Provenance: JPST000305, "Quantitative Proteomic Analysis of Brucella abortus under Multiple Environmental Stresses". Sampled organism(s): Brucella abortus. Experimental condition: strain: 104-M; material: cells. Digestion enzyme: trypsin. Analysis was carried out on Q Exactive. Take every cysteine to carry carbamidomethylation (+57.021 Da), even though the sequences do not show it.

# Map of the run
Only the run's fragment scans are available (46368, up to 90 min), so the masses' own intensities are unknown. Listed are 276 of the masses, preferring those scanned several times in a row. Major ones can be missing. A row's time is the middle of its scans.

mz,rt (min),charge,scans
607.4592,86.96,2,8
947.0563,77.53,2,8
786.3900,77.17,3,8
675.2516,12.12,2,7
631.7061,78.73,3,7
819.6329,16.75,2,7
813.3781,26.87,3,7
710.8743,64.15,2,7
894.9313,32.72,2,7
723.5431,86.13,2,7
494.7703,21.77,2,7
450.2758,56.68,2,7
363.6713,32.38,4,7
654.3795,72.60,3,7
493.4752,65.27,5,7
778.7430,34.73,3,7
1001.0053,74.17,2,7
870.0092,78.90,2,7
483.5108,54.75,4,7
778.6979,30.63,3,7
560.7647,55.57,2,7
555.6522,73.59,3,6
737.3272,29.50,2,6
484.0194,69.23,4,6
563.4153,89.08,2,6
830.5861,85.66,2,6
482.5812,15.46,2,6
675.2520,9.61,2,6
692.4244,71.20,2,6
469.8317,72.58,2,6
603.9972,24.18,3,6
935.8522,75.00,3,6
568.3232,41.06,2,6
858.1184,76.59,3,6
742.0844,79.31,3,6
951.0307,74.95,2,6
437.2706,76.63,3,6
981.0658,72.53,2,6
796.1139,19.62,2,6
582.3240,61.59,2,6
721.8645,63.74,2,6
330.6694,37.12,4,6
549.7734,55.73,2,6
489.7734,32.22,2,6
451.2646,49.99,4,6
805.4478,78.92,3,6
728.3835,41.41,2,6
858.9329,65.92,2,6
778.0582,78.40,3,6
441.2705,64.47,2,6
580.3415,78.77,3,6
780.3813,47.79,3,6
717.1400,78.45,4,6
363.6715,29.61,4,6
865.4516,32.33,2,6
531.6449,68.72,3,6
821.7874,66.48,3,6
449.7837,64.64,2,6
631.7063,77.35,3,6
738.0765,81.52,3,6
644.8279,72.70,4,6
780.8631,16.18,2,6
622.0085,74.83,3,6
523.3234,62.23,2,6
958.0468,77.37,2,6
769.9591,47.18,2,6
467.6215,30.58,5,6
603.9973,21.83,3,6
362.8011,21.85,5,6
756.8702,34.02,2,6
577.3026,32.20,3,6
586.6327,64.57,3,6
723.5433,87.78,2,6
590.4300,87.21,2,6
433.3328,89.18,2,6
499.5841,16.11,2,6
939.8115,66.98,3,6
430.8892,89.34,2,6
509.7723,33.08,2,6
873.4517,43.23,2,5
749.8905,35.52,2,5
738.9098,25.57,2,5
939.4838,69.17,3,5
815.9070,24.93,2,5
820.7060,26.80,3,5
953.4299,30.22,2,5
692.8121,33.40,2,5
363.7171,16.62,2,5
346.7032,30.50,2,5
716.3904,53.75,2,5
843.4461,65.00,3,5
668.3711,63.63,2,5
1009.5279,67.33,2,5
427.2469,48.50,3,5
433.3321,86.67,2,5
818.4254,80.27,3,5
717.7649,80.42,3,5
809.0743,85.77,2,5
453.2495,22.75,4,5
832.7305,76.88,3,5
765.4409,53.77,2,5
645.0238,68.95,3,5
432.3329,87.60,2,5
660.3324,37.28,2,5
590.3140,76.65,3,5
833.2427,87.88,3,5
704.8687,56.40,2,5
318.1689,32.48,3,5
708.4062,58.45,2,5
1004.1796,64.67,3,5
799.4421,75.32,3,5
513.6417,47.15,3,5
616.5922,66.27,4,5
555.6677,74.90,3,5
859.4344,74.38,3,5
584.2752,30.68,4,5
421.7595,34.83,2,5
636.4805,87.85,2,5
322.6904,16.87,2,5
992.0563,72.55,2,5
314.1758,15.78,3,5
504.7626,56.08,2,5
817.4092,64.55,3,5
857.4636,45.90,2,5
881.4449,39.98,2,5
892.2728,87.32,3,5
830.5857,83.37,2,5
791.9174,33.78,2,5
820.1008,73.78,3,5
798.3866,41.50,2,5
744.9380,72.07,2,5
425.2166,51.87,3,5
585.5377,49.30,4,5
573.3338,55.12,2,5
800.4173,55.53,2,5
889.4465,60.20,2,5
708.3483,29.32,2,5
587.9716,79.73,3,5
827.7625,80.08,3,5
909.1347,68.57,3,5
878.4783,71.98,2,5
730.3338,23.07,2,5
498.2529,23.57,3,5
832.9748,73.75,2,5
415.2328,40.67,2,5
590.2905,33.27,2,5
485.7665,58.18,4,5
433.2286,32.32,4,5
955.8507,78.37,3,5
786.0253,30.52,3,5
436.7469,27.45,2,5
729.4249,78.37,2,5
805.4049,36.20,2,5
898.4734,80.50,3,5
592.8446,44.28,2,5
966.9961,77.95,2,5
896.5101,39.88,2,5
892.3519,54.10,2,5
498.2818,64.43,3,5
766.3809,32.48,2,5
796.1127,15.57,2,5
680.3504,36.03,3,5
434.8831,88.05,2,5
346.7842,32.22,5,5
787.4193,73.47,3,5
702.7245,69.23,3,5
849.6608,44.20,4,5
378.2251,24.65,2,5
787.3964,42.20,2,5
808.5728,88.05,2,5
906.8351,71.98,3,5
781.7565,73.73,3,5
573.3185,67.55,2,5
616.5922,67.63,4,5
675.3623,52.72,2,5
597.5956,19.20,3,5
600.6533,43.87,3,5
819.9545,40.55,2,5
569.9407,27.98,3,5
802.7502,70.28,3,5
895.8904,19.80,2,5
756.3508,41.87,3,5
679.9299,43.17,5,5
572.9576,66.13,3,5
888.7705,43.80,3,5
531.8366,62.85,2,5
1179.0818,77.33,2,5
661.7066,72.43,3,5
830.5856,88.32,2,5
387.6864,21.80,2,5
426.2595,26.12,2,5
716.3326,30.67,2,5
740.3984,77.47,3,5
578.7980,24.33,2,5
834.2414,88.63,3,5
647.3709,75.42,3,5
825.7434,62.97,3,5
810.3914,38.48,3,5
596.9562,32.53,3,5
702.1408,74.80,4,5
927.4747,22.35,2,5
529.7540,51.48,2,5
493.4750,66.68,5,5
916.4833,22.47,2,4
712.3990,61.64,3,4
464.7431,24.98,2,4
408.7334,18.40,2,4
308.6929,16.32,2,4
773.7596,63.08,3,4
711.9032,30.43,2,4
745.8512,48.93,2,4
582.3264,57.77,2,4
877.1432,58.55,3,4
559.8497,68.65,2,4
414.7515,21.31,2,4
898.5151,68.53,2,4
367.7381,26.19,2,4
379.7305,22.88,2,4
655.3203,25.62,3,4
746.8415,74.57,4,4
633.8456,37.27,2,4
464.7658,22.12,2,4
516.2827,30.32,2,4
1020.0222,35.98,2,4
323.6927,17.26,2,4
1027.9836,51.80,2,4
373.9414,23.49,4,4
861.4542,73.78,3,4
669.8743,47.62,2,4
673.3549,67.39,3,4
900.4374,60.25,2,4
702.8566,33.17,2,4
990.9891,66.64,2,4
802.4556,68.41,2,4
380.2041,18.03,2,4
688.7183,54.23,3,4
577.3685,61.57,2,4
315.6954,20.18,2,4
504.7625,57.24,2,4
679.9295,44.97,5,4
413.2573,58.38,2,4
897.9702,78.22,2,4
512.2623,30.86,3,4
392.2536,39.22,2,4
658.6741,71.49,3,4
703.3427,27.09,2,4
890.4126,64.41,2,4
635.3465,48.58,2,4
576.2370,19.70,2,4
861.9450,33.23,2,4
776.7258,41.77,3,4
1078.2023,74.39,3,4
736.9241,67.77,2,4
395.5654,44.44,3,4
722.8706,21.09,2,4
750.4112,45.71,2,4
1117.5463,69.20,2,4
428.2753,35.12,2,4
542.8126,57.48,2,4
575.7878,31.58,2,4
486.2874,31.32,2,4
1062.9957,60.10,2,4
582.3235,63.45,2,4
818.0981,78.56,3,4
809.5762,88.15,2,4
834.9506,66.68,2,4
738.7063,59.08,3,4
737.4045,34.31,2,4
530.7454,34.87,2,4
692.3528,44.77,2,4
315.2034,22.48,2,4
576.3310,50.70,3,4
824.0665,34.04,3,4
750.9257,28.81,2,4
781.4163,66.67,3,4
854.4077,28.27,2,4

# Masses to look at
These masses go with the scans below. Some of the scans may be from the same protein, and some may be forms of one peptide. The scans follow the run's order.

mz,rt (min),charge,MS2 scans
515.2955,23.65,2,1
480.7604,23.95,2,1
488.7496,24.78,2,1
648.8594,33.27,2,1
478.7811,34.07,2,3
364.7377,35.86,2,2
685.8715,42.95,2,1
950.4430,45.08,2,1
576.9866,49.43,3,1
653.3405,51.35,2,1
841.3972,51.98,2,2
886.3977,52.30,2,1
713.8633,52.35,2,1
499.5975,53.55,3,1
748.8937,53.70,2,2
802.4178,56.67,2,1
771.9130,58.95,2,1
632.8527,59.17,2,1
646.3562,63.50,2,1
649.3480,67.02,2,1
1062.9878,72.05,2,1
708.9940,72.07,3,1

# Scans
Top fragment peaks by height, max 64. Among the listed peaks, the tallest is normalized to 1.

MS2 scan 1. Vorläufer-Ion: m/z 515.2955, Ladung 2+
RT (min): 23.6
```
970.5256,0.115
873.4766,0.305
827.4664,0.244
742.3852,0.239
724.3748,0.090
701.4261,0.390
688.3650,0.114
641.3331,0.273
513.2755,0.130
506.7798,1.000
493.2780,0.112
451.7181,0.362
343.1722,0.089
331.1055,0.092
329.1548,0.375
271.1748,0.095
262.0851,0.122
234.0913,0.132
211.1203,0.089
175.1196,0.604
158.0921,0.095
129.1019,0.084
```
Explained peaks:
m/z 506.78: precursor-NH3++
m/z 175.12: y1+
m/z 701.43: y6+
m/z 329.15: b3+
m/z 873.48: y8+
m/z 641.33: b6+
m/z 742.39: b7+
m/z 513.28: b5+
m/z 271.17: y2-NH3+
m/z 158.09: y1-NH3+
m/z 724.37: b7-H2O+
ID: RGDALQTLR - very high
From: P-type Cu(+) transporter (BruAb1_0215, Q57FG0)

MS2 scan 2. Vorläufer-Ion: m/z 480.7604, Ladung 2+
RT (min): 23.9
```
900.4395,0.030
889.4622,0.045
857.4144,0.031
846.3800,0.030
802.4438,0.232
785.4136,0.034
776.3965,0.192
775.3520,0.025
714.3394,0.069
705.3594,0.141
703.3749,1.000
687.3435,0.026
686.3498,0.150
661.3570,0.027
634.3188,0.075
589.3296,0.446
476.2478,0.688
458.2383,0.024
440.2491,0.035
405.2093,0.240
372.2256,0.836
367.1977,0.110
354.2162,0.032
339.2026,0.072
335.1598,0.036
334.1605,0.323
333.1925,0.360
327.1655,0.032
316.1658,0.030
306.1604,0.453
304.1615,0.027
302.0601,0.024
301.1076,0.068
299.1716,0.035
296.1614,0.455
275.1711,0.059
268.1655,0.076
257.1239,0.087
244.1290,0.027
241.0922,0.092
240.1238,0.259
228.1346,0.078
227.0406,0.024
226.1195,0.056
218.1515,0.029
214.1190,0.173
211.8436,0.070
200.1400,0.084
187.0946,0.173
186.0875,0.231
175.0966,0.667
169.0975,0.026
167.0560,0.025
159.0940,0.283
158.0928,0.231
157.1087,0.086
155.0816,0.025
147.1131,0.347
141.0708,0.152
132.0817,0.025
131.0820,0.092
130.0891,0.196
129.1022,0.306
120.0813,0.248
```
Explained peaks:
m/z 703.37: y6+
m/z 476.25: y4+
m/z 589.33: y5+
m/z 405.21: y3+
m/z 802.44: y7+
m/z 158.09: y1-NH3+
m/z 686.35: y6-NH3+
m/z 131.08: a2+
m/z 157.11: y1-H2O+
m/z 889.46: y8+
m/z 299.17: int(NLA)
m/z 785.41: y7-NH3+
m/z 304.16: y2+
m/z 458.24: y4-H2O+
ID: ASVNLATER - very high
From: P-type Cu(+) transporter (BruAb1_0215, Q57FG0)
Probable second peptide in the scan: NAAAFDPGAK (2+), giving y1+ 147.11, b2+ 186.09, y2+ 218.15, b3+ 257.12, y3+ 275.17, y4+ 372.23, y6+ 634.32, y7+ 705.36, y8+ 776.40

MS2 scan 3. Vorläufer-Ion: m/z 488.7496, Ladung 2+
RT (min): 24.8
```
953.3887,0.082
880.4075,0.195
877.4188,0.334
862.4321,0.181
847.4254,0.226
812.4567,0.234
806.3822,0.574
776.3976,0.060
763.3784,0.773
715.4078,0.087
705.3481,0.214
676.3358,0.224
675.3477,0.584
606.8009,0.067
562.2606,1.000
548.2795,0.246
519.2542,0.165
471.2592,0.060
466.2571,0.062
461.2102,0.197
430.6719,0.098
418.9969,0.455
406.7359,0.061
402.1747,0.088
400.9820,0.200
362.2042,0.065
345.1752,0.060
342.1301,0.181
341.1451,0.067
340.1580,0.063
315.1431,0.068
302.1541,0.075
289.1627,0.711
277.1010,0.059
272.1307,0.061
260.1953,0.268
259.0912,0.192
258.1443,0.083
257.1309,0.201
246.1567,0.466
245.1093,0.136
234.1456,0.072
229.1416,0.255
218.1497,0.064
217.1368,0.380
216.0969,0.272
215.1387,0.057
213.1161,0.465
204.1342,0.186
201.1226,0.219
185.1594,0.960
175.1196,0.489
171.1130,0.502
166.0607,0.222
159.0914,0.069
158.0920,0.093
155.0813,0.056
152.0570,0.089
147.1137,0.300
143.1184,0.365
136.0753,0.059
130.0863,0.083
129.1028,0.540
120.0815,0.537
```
Explained peaks:
m/z 562.26: y5+
m/z 289.16: y2+
m/z 675.35: y6+
m/z 806.38: y7+
m/z 171.11: b2+
m/z 175.12: y1+
m/z 143.12: a2+
m/z 877.42: y8+
m/z 461.21: y4+
m/z 158.09: y1-NH3+
m/z 302.15: b3+
ID: VAMITGDNR - very high
From: P-type Cu(+) transporter (BruAb1_0215, Q57FG0)

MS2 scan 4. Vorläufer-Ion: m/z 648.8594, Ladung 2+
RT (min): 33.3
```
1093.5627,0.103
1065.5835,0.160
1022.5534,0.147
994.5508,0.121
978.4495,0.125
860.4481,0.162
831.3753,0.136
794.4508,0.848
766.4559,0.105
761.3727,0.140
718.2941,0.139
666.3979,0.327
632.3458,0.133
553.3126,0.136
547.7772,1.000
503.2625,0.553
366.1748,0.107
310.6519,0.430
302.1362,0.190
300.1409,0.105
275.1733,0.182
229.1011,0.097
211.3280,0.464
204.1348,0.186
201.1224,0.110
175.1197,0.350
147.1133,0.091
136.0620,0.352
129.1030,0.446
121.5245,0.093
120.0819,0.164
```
Explained peaks:
m/z 794.45: b7+
m/z 503.26: y5+
m/z 129.10: y1-H2O+
m/z 666.40: b6+
m/z 204.13: y2+
m/z 275.17: y3+
m/z 1065.58: y10-H2O+
m/z 1022.55: b9+
m/z 553.31: b5+
m/z 994.55: a9+
m/z 766.46: a7+
m/z 300.14: int(PMA)
m/z 147.11: y1+
ID: RGEPILQPMAGK - very high
From: 3-hydroxyisobutyrate dehydrogenase (mmsB, Q57CI4)

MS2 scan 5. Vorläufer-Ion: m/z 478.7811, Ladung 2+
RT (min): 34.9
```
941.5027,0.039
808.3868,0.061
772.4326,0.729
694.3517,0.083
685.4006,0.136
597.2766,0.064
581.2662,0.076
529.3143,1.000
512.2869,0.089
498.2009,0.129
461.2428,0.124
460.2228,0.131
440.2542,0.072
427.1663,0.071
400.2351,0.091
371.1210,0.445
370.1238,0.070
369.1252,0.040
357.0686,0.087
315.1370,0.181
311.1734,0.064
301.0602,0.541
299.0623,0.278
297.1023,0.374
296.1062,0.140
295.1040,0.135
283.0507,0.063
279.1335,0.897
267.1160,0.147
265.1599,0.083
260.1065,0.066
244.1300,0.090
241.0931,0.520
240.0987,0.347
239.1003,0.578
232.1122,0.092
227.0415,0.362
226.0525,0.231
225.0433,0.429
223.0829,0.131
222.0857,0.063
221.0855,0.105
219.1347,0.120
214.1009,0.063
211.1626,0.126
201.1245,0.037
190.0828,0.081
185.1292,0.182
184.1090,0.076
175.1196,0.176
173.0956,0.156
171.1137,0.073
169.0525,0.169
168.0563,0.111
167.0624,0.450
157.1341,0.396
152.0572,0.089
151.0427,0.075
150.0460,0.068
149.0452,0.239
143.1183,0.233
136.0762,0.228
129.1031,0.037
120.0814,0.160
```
Explained peaks:
m/z 529.31: y5+
m/z 772.43: y8+
m/z 157.13: a2+
m/z 185.13: b2+
m/z 175.12: y1+
m/z 685.40: y7+
m/z 244.13: int(SGV)
m/z 512.29: y5-NH3+
m/z 265.16: y5++
m/z 311.17: b4-H2O+
ID: ALSGVPGVTR - high
From: P-type Cu(+) transporter (BruAb1_0215, Q57FG0)

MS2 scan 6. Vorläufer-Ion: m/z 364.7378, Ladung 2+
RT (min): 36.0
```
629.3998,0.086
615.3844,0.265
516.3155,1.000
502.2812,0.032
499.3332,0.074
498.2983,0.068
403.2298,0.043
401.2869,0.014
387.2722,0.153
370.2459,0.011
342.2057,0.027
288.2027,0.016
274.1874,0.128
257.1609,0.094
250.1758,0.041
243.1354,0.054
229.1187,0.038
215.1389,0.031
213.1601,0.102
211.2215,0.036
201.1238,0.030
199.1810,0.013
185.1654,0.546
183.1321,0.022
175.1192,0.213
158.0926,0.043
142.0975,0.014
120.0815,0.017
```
Explained peaks:
m/z 516.32: y5+
m/z 185.17: a2+
m/z 615.38: y6+
m/z 213.16: b2+
m/z 201.12: y2-NH3+
ID: LVGLQAK - moderate
From: P-type Cu(+) transporter (BruAb1_0215, Q57FG0), if the peptide is right

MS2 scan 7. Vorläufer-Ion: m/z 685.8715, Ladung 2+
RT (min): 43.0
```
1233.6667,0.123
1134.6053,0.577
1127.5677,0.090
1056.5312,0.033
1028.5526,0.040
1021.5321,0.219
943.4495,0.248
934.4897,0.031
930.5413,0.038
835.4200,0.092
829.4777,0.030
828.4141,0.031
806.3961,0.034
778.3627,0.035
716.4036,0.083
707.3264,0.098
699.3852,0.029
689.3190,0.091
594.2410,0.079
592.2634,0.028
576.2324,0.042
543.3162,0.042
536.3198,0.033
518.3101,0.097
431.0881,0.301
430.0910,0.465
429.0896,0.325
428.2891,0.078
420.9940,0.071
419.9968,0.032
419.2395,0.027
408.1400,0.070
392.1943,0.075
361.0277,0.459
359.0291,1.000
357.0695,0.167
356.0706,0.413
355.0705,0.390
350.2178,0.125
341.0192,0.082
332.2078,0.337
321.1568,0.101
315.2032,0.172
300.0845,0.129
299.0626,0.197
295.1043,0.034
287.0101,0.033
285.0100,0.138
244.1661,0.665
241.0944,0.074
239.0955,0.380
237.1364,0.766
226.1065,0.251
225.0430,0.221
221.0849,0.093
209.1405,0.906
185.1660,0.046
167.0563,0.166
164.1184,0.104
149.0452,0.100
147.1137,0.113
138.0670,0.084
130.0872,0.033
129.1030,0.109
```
Explained peaks:
m/z 209.14: a2+
m/z 237.14: b2+
m/z 244.17: y2+
m/z 1134.61: y10+
m/z 332.21: b3-H2O+
m/z 943.45: b8+
m/z 1021.53: y9+
m/z 315.20: y3+
m/z 350.22: b3+
m/z 1233.67: y11+
m/z 147.11: y1+
m/z 129.10: y1-H2O+
m/z 518.31: b5-H2O+
m/z 835.42: y7+
m/z 1127.57: b10+
m/z 428.29: y4+
m/z 408.14: int(YED)
m/z 543.32: y5+
m/z 1056.53: b9+
m/z 130.09: y1-NH3+
m/z 536.32: b5+
m/z 828.41: b7+
m/z 934.49: y8+
m/z 699.39: b6+
m/z 419.24: b4-H2O+
ID: HVISVYEDIAPK - very high
From: 3-hydroxyisobutyrate dehydrogenase (mmsB, Q57CI4)

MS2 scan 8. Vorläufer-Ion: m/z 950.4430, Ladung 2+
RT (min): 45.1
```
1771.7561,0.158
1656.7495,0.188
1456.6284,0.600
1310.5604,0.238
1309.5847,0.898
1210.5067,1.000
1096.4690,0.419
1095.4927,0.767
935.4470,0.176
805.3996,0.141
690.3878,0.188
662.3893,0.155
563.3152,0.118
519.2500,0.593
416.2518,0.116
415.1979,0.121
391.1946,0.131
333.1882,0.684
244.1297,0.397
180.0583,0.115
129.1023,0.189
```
Explained peaks:
m/z 1210.51: y11+
m/z 1309.58: y12+
m/z 1095.49: y10+
m/z 333.19: y3+
m/z 1456.63: y13+
m/z 519.25: y5+
m/z 244.13: b2+
m/z 690.39: b6+
m/z 1656.75: y15+
m/z 935.45: y9+
m/z 1771.76: y16+
m/z 662.39: a6+
m/z 805.40: b7+
ID: KDSLFVDCSTIDADSAR - very high
From: 3-hydroxyisobutyrate dehydrogenase (mmsB, Q57CI4)

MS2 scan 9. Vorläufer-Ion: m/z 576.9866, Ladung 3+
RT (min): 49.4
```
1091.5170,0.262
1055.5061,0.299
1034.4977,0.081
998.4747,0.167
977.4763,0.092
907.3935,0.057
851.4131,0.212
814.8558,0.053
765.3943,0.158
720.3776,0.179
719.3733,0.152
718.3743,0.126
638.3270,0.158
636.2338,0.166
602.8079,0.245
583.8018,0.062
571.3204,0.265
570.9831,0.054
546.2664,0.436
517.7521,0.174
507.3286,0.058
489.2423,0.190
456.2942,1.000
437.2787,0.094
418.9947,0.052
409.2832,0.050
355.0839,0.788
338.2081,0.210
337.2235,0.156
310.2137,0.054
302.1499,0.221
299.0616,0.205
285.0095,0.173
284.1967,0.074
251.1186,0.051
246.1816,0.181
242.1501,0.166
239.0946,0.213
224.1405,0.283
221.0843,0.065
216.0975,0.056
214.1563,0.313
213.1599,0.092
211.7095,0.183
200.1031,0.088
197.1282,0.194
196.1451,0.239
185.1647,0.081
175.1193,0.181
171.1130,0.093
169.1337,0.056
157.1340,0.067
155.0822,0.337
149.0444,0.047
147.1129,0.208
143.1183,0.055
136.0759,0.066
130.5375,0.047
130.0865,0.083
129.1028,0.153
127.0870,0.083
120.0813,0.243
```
Explained peaks:
m/z 456.29: y4+
m/z 546.27: y11++
m/z 155.08: int(GP)
m/z 214.16: a2+
m/z 224.14: b2-H2O+
m/z 571.32: y5+
m/z 1091.52: y11+
m/z 602.81: y12++
m/z 338.21: b3-NH3+
m/z 489.24: y9++
m/z 175.12: y1+
m/z 517.75: y10++
m/z 242.15: b2+
m/z 638.33: y13++
m/z 765.39: y7+
m/z 337.22: b3-H2O+
m/z 437.28: b4-NH3+
m/z 171.11: int(VA)
m/z 977.48: y9+
m/z 213.16: int(IV)
m/z 127.09: int(GP-CO)
m/z 1034.50: y10+
m/z 185.16: int(IV-CO)
m/z 284.20: int(IVA)
m/z 507.33: b5-H2O+
m/z 143.12: int(VA-CO)
m/z 570.98: precursor-H2O+++
ID: QLIVAIGGPDGHDPALR - very high
From: Ribosomal RNA large subunit methyltransferase H (rlmH, Q57B50)

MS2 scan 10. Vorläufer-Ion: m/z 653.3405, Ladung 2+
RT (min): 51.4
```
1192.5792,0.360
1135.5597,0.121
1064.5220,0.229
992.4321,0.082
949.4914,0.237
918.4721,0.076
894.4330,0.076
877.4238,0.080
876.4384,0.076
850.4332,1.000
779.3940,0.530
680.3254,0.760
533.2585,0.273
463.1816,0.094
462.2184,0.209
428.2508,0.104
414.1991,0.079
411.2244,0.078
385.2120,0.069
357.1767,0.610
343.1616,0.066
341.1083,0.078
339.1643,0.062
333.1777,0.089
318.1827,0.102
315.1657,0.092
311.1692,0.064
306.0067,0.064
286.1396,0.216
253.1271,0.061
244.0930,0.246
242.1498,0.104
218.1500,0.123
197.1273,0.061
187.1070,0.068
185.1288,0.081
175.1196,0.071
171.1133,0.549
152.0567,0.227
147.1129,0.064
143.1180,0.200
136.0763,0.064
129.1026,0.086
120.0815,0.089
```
Explained peaks:
m/z 850.43: y8+
m/z 680.33: y6+
m/z 357.18: b4+
m/z 171.11: b2+
m/z 779.39: y7+
m/z 1192.58: y12+
m/z 533.26: y5+
m/z 244.09: int(GAD)
m/z 949.49: y9+
m/z 1064.52: y10+
m/z 286.14: int(ADV)
m/z 462.22: y4+
m/z 143.12: a2+
m/z 218.15: y2+
m/z 1135.56: y11+
m/z 242.15: b3+
m/z 318.18: int(AVF)
m/z 463.18: int(FAED)
m/z 315.17: y3-H2O+
m/z 333.18: y3+
m/z 120.08: imm. F
m/z 129.10: y1-H2O+
m/z 343.16: int(GADV)
m/z 147.11: y1+
m/z 339.16: b4-H2O+
ID: LGADVAVFAEDAK - very high
From: P-type Cu(+) transporter (BruAb1_0215, Q57FG0)

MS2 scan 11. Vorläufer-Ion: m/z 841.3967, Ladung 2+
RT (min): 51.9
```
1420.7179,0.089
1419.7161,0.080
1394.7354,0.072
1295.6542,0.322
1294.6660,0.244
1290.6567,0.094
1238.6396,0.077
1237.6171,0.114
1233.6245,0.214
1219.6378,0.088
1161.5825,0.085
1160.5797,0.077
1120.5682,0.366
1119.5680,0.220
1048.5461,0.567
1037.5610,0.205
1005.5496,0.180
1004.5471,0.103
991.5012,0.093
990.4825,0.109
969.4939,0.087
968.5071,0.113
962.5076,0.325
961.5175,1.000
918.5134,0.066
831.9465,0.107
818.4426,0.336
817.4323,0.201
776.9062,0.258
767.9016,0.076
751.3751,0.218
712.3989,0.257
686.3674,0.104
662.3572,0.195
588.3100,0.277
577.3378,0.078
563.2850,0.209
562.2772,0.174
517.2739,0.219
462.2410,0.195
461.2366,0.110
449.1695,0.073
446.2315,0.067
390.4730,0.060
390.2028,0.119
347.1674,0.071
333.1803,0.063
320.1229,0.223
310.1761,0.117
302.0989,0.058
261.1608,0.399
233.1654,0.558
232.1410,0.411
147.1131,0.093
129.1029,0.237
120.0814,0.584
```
Explained peaks:
m/z 961.52: y9+
m/z 120.08: imm. F
m/z 1048.55: y10+
m/z 232.14: y2+
m/z 588.31: y6+
m/z 320.12: b3+
m/z 517.27: y5+
m/z 751.38: y7+
m/z 1233.62: y12+
m/z 461.24: int(SPLY)
m/z 449.17: b4+
m/z 347.17: y3+
m/z 446.23: y4+
m/z 302.10: int(GDE)
ID: FGDEGQSPLYAAVDGR - very high
From: P-type Cu(+) transporter (BruAb1_0215, Q57FG0)

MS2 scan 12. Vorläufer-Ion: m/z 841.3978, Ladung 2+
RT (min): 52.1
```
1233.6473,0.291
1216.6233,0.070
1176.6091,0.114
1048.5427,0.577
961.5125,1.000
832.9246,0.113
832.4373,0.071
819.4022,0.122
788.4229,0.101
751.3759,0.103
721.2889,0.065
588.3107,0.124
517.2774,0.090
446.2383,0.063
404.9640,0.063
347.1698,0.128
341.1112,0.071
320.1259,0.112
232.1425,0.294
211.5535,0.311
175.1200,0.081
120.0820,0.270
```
The same precursor as scan 11 and at about the same time. Shared peaks include scan 11's y3+, y4+, y5+, y6+, y7+, y9+, y10+ and y12+.
Explained peaks:
m/z 961.51: y9+
m/z 1048.54: y10+
m/z 232.14: y2+
m/z 1233.65: y12+
m/z 120.08: imm. F
m/z 347.17: y3+
m/z 588.31: y6+
m/z 1176.61: y11+
m/z 320.13: b3+
m/z 751.38: y7+
m/z 517.28: y5+
m/z 175.12: y1+
m/z 1216.62: y12-NH3+
m/z 721.29: b7+
m/z 446.24: y4+
ID: FGDEGQSPLYAAVDGR - very high
From: P-type Cu(+) transporter (BruAb1_0215, Q57FG0)

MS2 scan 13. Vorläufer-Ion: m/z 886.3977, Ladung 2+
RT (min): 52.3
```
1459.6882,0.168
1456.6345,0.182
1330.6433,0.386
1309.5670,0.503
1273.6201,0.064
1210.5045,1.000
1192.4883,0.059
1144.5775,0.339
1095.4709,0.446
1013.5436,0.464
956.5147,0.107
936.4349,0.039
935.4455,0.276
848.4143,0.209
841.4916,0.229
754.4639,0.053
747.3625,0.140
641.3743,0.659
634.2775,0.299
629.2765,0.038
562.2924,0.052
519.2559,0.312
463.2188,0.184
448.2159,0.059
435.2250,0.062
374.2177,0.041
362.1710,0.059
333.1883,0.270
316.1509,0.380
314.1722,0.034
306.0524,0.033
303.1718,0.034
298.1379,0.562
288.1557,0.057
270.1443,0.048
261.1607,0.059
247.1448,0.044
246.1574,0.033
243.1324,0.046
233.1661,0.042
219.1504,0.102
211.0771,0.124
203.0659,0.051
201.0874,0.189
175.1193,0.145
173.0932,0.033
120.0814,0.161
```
Relative to scan 8, the neutral mass is about 128.09 Da lighter. The peaks in common include scan 8's y3+, y5+, y9+, y10+, y11+, y12+ and y13+. Shifted by that mass: that scan's b6+ to 562.29 (b5+ here).
Explained peaks:
m/z 1210.50: y11+
m/z 298.14: b3-H2O+
m/z 1309.57: y12+
m/z 1095.47: y10+
m/z 316.15: b3+
m/z 519.26: y5+
m/z 634.28: y6+
m/z 935.45: y9+
m/z 333.19: y3+
m/z 848.41: y8+
m/z 463.22: b4+
m/z 1456.63: y13+
m/z 120.08: imm. F
m/z 175.12: y1+
m/z 747.36: y7+
m/z 219.15: int(FV-CO)
m/z 435.23: a4+
m/z 448.22: y4+
m/z 261.16: int(LF)
m/z 362.17: int(FVD)
m/z 1192.49: y11-H2O+
m/z 288.16: a3+
m/z 562.29: b5+
m/z 203.07: b2+
m/z 247.14: int(FV)
m/z 233.17: int(LF-CO)
m/z 246.16: y2+
ID: DSLFVDCSTIDADSAR - very high
From: 3-hydroxyisobutyrate dehydrogenase (mmsB, Q57CI4)
Probable second peptide in the scan: AEIEGEMGDSLPGLQAR (2+), giving b2+ 201.09, b3+ 314.17, y3+ 374.22, b6+ 629.28, y6+ 641.37, y7+ 754.46, y8+ 841.49, y9+ 956.51, y10+ 1013.54, y11+ 1144.58, y12+ 1273.62, y13+ 1330.64, y14+ 1459.69

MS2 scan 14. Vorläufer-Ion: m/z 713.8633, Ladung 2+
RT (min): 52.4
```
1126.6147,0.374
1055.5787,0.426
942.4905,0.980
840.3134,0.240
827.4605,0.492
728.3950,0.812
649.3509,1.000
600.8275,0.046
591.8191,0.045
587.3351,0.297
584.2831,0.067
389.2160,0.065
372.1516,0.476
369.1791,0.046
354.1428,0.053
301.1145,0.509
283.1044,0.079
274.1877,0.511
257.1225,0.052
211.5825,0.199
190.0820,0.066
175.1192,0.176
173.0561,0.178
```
Explained peaks:
m/z 942.49: y8+
m/z 728.40: y6+
m/z 274.19: y2+
m/z 301.11: b3+
m/z 827.46: y7+
m/z 372.15: b4+
m/z 1055.58: y9+
m/z 1126.61: y10+
m/z 173.06: b2+
m/z 175.12: y1+
m/z 283.10: b3-H2O+
m/z 389.22: y3+
m/z 354.14: b4-H2O+
m/z 257.12: int(GQA)
ID: DGQAIDVPLEDVR - very high
From: P-type Cu(+) transporter (BruAb1_0215, Q57FG0)

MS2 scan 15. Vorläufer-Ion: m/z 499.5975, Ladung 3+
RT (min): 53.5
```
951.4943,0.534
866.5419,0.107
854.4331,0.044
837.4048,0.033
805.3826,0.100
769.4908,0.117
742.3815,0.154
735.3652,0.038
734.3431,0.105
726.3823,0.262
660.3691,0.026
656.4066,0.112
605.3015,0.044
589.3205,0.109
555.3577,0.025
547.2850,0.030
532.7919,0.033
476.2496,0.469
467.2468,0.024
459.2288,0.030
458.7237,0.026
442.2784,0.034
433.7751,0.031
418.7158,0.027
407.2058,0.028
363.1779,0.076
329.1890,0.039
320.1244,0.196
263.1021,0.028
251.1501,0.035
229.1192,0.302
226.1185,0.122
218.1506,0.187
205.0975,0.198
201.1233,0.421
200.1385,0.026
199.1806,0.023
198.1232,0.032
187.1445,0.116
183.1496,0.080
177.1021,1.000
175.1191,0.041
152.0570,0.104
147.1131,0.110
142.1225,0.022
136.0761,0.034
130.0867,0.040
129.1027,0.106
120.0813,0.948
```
Explained peaks:
m/z 177.10: a2+
m/z 120.08: imm. F
m/z 951.49: y8+
m/z 476.25: y8++
m/z 201.12: y2-NH3+
m/z 229.12: int(DL)
m/z 726.38: y6+
m/z 205.10: b2+
m/z 320.12: b3+
m/z 218.15: y2+
m/z 226.12: int(PQ)
m/z 147.11: y1+
m/z 589.32: y5+
m/z 129.10: y1-H2O+
m/z 363.18: int(PQH)
m/z 605.30: int(PQHLE)
m/z 854.43: y7+
m/z 130.09: y1-NH3+
m/z 251.15: int(HL)
m/z 837.40: y7-NH3+
m/z 532.79: y9++
m/z 198.12: int(PQ-CO)
m/z 263.10: int(FD)
m/z 418.72: y7-H2O++
m/z 200.14: y2-H2O+
m/z 467.25: y8-H2O++
ID: GFDLLPQHLEEAK - very high
From: 3-hydroxyisobutyrate dehydrogenase (mmsB, Q57CI4)
Probable second peptide in the scan: MPLTLIGPR (2+), giving y1+ 175.12, y4+ 442.28, y6+ 656.41, y7+ 769.49, y8+ 866.54

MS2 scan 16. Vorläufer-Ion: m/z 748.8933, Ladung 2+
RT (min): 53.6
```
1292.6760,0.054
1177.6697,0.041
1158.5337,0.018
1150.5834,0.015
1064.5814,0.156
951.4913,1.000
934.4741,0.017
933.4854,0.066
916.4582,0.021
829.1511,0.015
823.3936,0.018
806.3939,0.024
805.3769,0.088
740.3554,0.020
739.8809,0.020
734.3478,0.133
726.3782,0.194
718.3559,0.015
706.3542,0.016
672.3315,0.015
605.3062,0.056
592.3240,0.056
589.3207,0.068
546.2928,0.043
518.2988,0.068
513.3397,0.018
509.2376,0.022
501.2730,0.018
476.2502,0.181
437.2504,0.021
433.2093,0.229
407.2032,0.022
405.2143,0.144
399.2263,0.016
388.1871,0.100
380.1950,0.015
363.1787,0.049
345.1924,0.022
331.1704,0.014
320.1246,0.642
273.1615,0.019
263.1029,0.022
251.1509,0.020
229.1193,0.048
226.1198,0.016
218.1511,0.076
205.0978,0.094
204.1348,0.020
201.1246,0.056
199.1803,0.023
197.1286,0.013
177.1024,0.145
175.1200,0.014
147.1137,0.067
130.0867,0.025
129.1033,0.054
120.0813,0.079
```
The same neutral mass as scan 15, at another charge and at about the same time. Shared peaks include that scan's b2+, b3+, y1+, y2+, y5+, y6+, y8+ and y8++.
Explained peaks:
m/z 951.49: y8+
m/z 320.12: b3+
m/z 433.21: b4+
m/z 726.38: y6+
m/z 476.25: y8++
m/z 1064.58: y9+
m/z 177.10: a2+
m/z 405.21: a4+
m/z 734.35: int(PQHLEE)
m/z 205.10: b2+
m/z 120.08: imm. F
m/z 218.15: y2+
m/z 518.30: a5+
m/z 589.32: y5+
m/z 147.11: y1+
m/z 933.49: y8-H2O+
m/z 605.31: int(PQHLE)
m/z 201.12: y2-NH3+
m/z 129.10: y1-H2O+
m/z 1292.68: y11+
m/z 363.18: int(PQH)
m/z 229.12: int(DL)
m/z 546.29: b5+
m/z 1177.67: y10+
m/z 130.09: y1-NH3+
m/z 509.24: int(HLEE)
m/z 263.10: int(FD)
m/z 251.15: int(HL)
m/z 739.88: precursor-H2O++
m/z 934.47: y8-NH3+
m/z 226.12: int(PQ)
m/z 1150.58: b10+
m/z 380.20: int(HLE)
ID: GFDLLPQHLEEAK - very high
From: 3-hydroxyisobutyrate dehydrogenase (mmsB, Q57CI4)

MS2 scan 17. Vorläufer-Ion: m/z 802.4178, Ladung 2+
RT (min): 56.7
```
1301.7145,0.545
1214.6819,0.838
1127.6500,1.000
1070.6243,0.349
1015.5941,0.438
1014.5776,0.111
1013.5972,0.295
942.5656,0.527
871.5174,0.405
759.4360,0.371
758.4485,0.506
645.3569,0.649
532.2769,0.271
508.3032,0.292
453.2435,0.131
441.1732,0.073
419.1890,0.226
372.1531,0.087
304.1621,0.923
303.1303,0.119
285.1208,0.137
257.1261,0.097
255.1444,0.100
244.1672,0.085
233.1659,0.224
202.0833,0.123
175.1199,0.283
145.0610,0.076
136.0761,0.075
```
Explained peaks:
m/z 1127.65: y11+
m/z 304.16: y2+
m/z 1214.68: y12+
m/z 645.36: y5+
m/z 1301.71: y13+
m/z 942.57: y8+
m/z 758.45: y6+
m/z 871.52: y7+
m/z 1070.62: y10+
m/z 1013.60: y9+
m/z 175.12: y1+
m/z 532.28: y4+
m/z 419.19: y3+
m/z 285.12: b4-H2O+
m/z 202.08: b3+
m/z 303.13: b4+
m/z 257.13: int(GGAA)
m/z 372.15: b5-H2O+
m/z 145.06: b2+
ID: SGGTSSGGAALILLDER - very high
From: Ribosomal RNA large subunit methyltransferase H (rlmH, Q57B50)

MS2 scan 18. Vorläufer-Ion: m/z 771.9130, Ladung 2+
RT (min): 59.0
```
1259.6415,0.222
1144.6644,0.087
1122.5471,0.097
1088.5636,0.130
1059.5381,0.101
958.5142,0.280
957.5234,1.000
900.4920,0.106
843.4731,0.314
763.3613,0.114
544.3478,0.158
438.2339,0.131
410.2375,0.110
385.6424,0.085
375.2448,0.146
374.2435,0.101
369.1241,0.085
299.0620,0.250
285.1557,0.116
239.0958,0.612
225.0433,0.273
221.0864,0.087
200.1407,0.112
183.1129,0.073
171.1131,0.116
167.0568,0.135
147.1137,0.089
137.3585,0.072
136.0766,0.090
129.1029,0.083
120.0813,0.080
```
Explained peaks:
m/z 957.52: y10+
m/z 843.47: y8+
m/z 1259.64: y13+
m/z 544.35: y5+
m/z 438.23: b5-NH3+
m/z 1088.56: y11+
m/z 171.11: b2+
m/z 285.16: int(LGN)
m/z 900.49: y9+
m/z 147.11: y1+
m/z 129.10: y1-H2O+
ID: IGLGNMGGPMAANLVK - very high
From: 3-hydroxyisobutyrate dehydrogenase (mmsB, Q57CI4)

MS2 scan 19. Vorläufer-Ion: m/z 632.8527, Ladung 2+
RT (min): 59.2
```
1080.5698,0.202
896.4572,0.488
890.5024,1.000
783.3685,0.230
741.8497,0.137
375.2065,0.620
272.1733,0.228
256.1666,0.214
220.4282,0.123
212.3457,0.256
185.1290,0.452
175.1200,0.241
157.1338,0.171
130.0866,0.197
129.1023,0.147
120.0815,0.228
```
Explained peaks:
m/z 890.50: b9+
m/z 375.21: y3+
m/z 896.46: y8+
m/z 185.13: b2+
m/z 783.37: y7+
m/z 256.17: b3+
m/z 1080.57: y10+
m/z 130.09: y1-NH3+
m/z 157.13: a2+
m/z 129.10: y1-H2O+
ID: LAAILTVADPMK plus a sodium ion in place of a proton (+21.982 Da), site not determined - low
From: P-type Cu(+) transporter (BruAb1_0215, Q57FG0), if the peptide is right

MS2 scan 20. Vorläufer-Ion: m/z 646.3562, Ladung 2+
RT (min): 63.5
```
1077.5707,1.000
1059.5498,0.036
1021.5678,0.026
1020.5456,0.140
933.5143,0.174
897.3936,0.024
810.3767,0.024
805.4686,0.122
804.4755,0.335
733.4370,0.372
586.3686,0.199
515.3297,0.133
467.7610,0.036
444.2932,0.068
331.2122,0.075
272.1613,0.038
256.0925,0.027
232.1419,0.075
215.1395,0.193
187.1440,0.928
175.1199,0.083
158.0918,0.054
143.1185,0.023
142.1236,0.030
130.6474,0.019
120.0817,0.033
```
Explained peaks:
m/z 1077.57: y11+
m/z 187.14: a2+
m/z 733.44: y7+
m/z 804.48: y8+
m/z 586.37: y6+
m/z 215.14: b2+
m/z 933.51: y9+
m/z 1020.55: y10+
m/z 515.33: y5+
m/z 175.12: y1+
m/z 232.14: y2+
m/z 331.21: y3+
m/z 444.29: y4+
m/z 158.09: y1-NH3+
m/z 272.16: b3+
m/z 1059.55: y11-H2O+
m/z 120.08: imm. F
ID: TLGSEAFAAIVGR - very high
From: Ribosomal RNA large subunit methyltransferase H (rlmH, Q57B50)

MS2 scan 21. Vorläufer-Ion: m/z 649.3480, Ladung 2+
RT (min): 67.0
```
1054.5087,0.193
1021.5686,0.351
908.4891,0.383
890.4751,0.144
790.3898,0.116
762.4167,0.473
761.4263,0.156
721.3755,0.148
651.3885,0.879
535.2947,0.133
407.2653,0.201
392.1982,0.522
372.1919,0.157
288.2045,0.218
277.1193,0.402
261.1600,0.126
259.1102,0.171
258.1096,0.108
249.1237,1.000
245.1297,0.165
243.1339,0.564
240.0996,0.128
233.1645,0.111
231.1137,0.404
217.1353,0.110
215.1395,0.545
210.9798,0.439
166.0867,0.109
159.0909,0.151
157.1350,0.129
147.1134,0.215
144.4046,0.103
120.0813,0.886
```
Explained peaks:
m/z 249.12: a2+
m/z 120.08: imm. F
m/z 651.39: y5+
m/z 243.13: int(LE)
m/z 215.14: int(LE-CO)
m/z 392.20: int(PFF)
m/z 762.42: y6-NH3+
m/z 277.12: b2+
m/z 908.49: y7+
m/z 1021.57: y8+
m/z 147.11: y1+
m/z 407.27: y3+
m/z 259.11: b2-H2O+
m/z 245.13: int(PF)
m/z 372.19: b3-H2O+
m/z 890.48: y7-H2O+
m/z 240.10: int(EQ-H2O)
m/z 261.16: int(FL)
m/z 233.16: int(FL-CO)
m/z 217.14: int(PF-CO)
m/z 258.11: int(EQ)
ID: EFLEQPFFIK - very high
From: NorB, nitric-oxide reductase, large subunit (norB, Q576W8)

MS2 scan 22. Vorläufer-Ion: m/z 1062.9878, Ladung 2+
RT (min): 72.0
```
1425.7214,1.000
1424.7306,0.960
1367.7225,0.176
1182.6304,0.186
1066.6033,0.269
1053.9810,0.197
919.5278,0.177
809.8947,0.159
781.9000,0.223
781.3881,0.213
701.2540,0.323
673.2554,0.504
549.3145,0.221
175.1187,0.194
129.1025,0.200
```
Explained peaks:
m/z 1424.73: y13+
m/z 673.26: a6+
m/z 701.25: b6+
m/z 1066.60: y9+
m/z 549.31: y4+
m/z 781.39: y14++
m/z 1053.98: precursor-H2O++
m/z 175.12: y1+
m/z 919.53: y8+
m/z 1367.72: y12+
m/z 809.89: y15++
ID: FDDEGHGGEDFSGIINFLR - high
From: 3-hydroxyisobutyrate dehydrogenase (mmsB, Q57CI4)

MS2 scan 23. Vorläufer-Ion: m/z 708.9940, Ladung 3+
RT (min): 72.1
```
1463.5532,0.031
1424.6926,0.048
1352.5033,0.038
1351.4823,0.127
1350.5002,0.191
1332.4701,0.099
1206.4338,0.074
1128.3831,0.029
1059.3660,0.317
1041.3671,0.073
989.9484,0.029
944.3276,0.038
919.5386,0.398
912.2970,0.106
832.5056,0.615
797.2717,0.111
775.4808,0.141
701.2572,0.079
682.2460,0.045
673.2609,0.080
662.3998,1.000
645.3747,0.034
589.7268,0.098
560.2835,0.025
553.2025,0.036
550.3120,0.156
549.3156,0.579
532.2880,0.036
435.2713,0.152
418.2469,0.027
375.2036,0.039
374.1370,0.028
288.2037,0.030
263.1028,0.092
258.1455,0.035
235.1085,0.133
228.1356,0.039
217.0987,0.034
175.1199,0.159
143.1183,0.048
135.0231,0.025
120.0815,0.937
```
The same neutral mass as scan 22, in a different charge state and at about the same time. The peaks in common include scan 22's b6+, y1+, y4+ and y8+.
Explained peaks:
m/z 662.40: y5+
m/z 120.08: imm. F
m/z 832.51: y7+
m/z 549.32: y4+
m/z 919.54: y8+
m/z 1059.37: b10+
m/z 1350.50: b13+
m/z 175.12: y1+
m/z 435.27: y3+
m/z 775.48: y6+
m/z 235.11: a2+
m/z 1332.47: b13-H2O+
m/z 263.10: b2+
m/z 673.26: a6+
m/z 701.26: b6+
m/z 1206.43: b11+
m/z 375.20: int(INF)
m/z 228.14: int(IN)
m/z 532.29: y4-NH3+
m/z 258.15: int(SGI)
m/z 645.37: y5-NH3+
m/z 288.20: y2+
m/z 418.25: y3-NH3+
ID: FDDEGHGGEDFSGIINFLR - very high
From: 3-hydroxyisobutyrate dehydrogenase (mmsB, Q57CI4)

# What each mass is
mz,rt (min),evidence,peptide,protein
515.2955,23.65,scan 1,RGDALQTLR,P-type Cu(+) transporter (Q57FG0)
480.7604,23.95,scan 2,ASVNLATER,P-type Cu(+) transporter (Q57FG0)
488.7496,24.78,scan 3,VAMITGDNR,P-type Cu(+) transporter (Q57FG0)
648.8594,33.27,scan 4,RGEPILQPMAGK,mmsB
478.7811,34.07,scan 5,ALSGVPGVTR,P-type Cu(+) transporter (Q57FG0)
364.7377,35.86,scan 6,LVGLQAK (uncertain),"P-type Cu(+) transporter (Q57FG0), if the peptide is right"
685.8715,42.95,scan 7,HVISVYEDIAPK,mmsB
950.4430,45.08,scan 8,KDSLFVDCSTIDADSAR,mmsB
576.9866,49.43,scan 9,QLIVAIGGPDGHDPALR,rlmH
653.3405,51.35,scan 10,LGADVAVFAEDAK,P-type Cu(+) transporter (Q57FG0)
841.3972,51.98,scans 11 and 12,FGDEGQSPLYAAVDGR,P-type Cu(+) transporter (Q57FG0)
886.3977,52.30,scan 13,DSLFVDCSTIDADSAR,mmsB
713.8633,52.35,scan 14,DGQAIDVPLEDVR,P-type Cu(+) transporter (Q57FG0)
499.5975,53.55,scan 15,GFDLLPQHLEEAK,mmsB
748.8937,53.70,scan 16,GFDLLPQHLEEAK,mmsB
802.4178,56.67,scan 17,SGGTSSGGAALILLDER,rlmH
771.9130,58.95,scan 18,IGLGNMGGPMAANLVK,mmsB
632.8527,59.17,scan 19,LAAILTVADPMK with a sodium ion in place of a proton (+21.982 Da); the site is not settled (only a guess),"P-type Cu(+) transporter (Q57FG0), if the peptide is right"
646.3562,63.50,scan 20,TLGSEAFAAIVGR,rlmH
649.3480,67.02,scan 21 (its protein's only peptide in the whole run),EFLEQPFFIK,norB (rests on one peptide)
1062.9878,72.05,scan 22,FDDEGHGGEDFSGIINFLR,mmsB
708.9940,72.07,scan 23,FDDEGHGGEDFSGIINFLR,mmsB

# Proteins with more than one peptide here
- Scans 1, 2, 3, 5, 10, 11, 12 and 14: 7 peptides of P-type Cu(+) transporter (BruAb1_0215, Q57FG0). These scans cover residues 31-49, 252-264, 429-437, 535-547, 549-564 and 593-601 of its 759 residues. Scans 6 and 19 may belong here too.
- Scans 4, 7, 8, 13, 15, 16, 18, 22 and 23: 7 peptides of 3-hydroxyisobutyrate dehydrogenase (mmsB, Q57CI4). These scans cover residues 7-22, 29-41, 70-81, 84-100, 143-154 and 272-290 of its 296 residues.
- Scans 9, 17 and 20: 3 peptides of Ribosomal RNA large subunit methyltransferase H (rlmH, Q57B50). These scans cover residues 72-88, 91-103 and 111-127 of its 169 residues.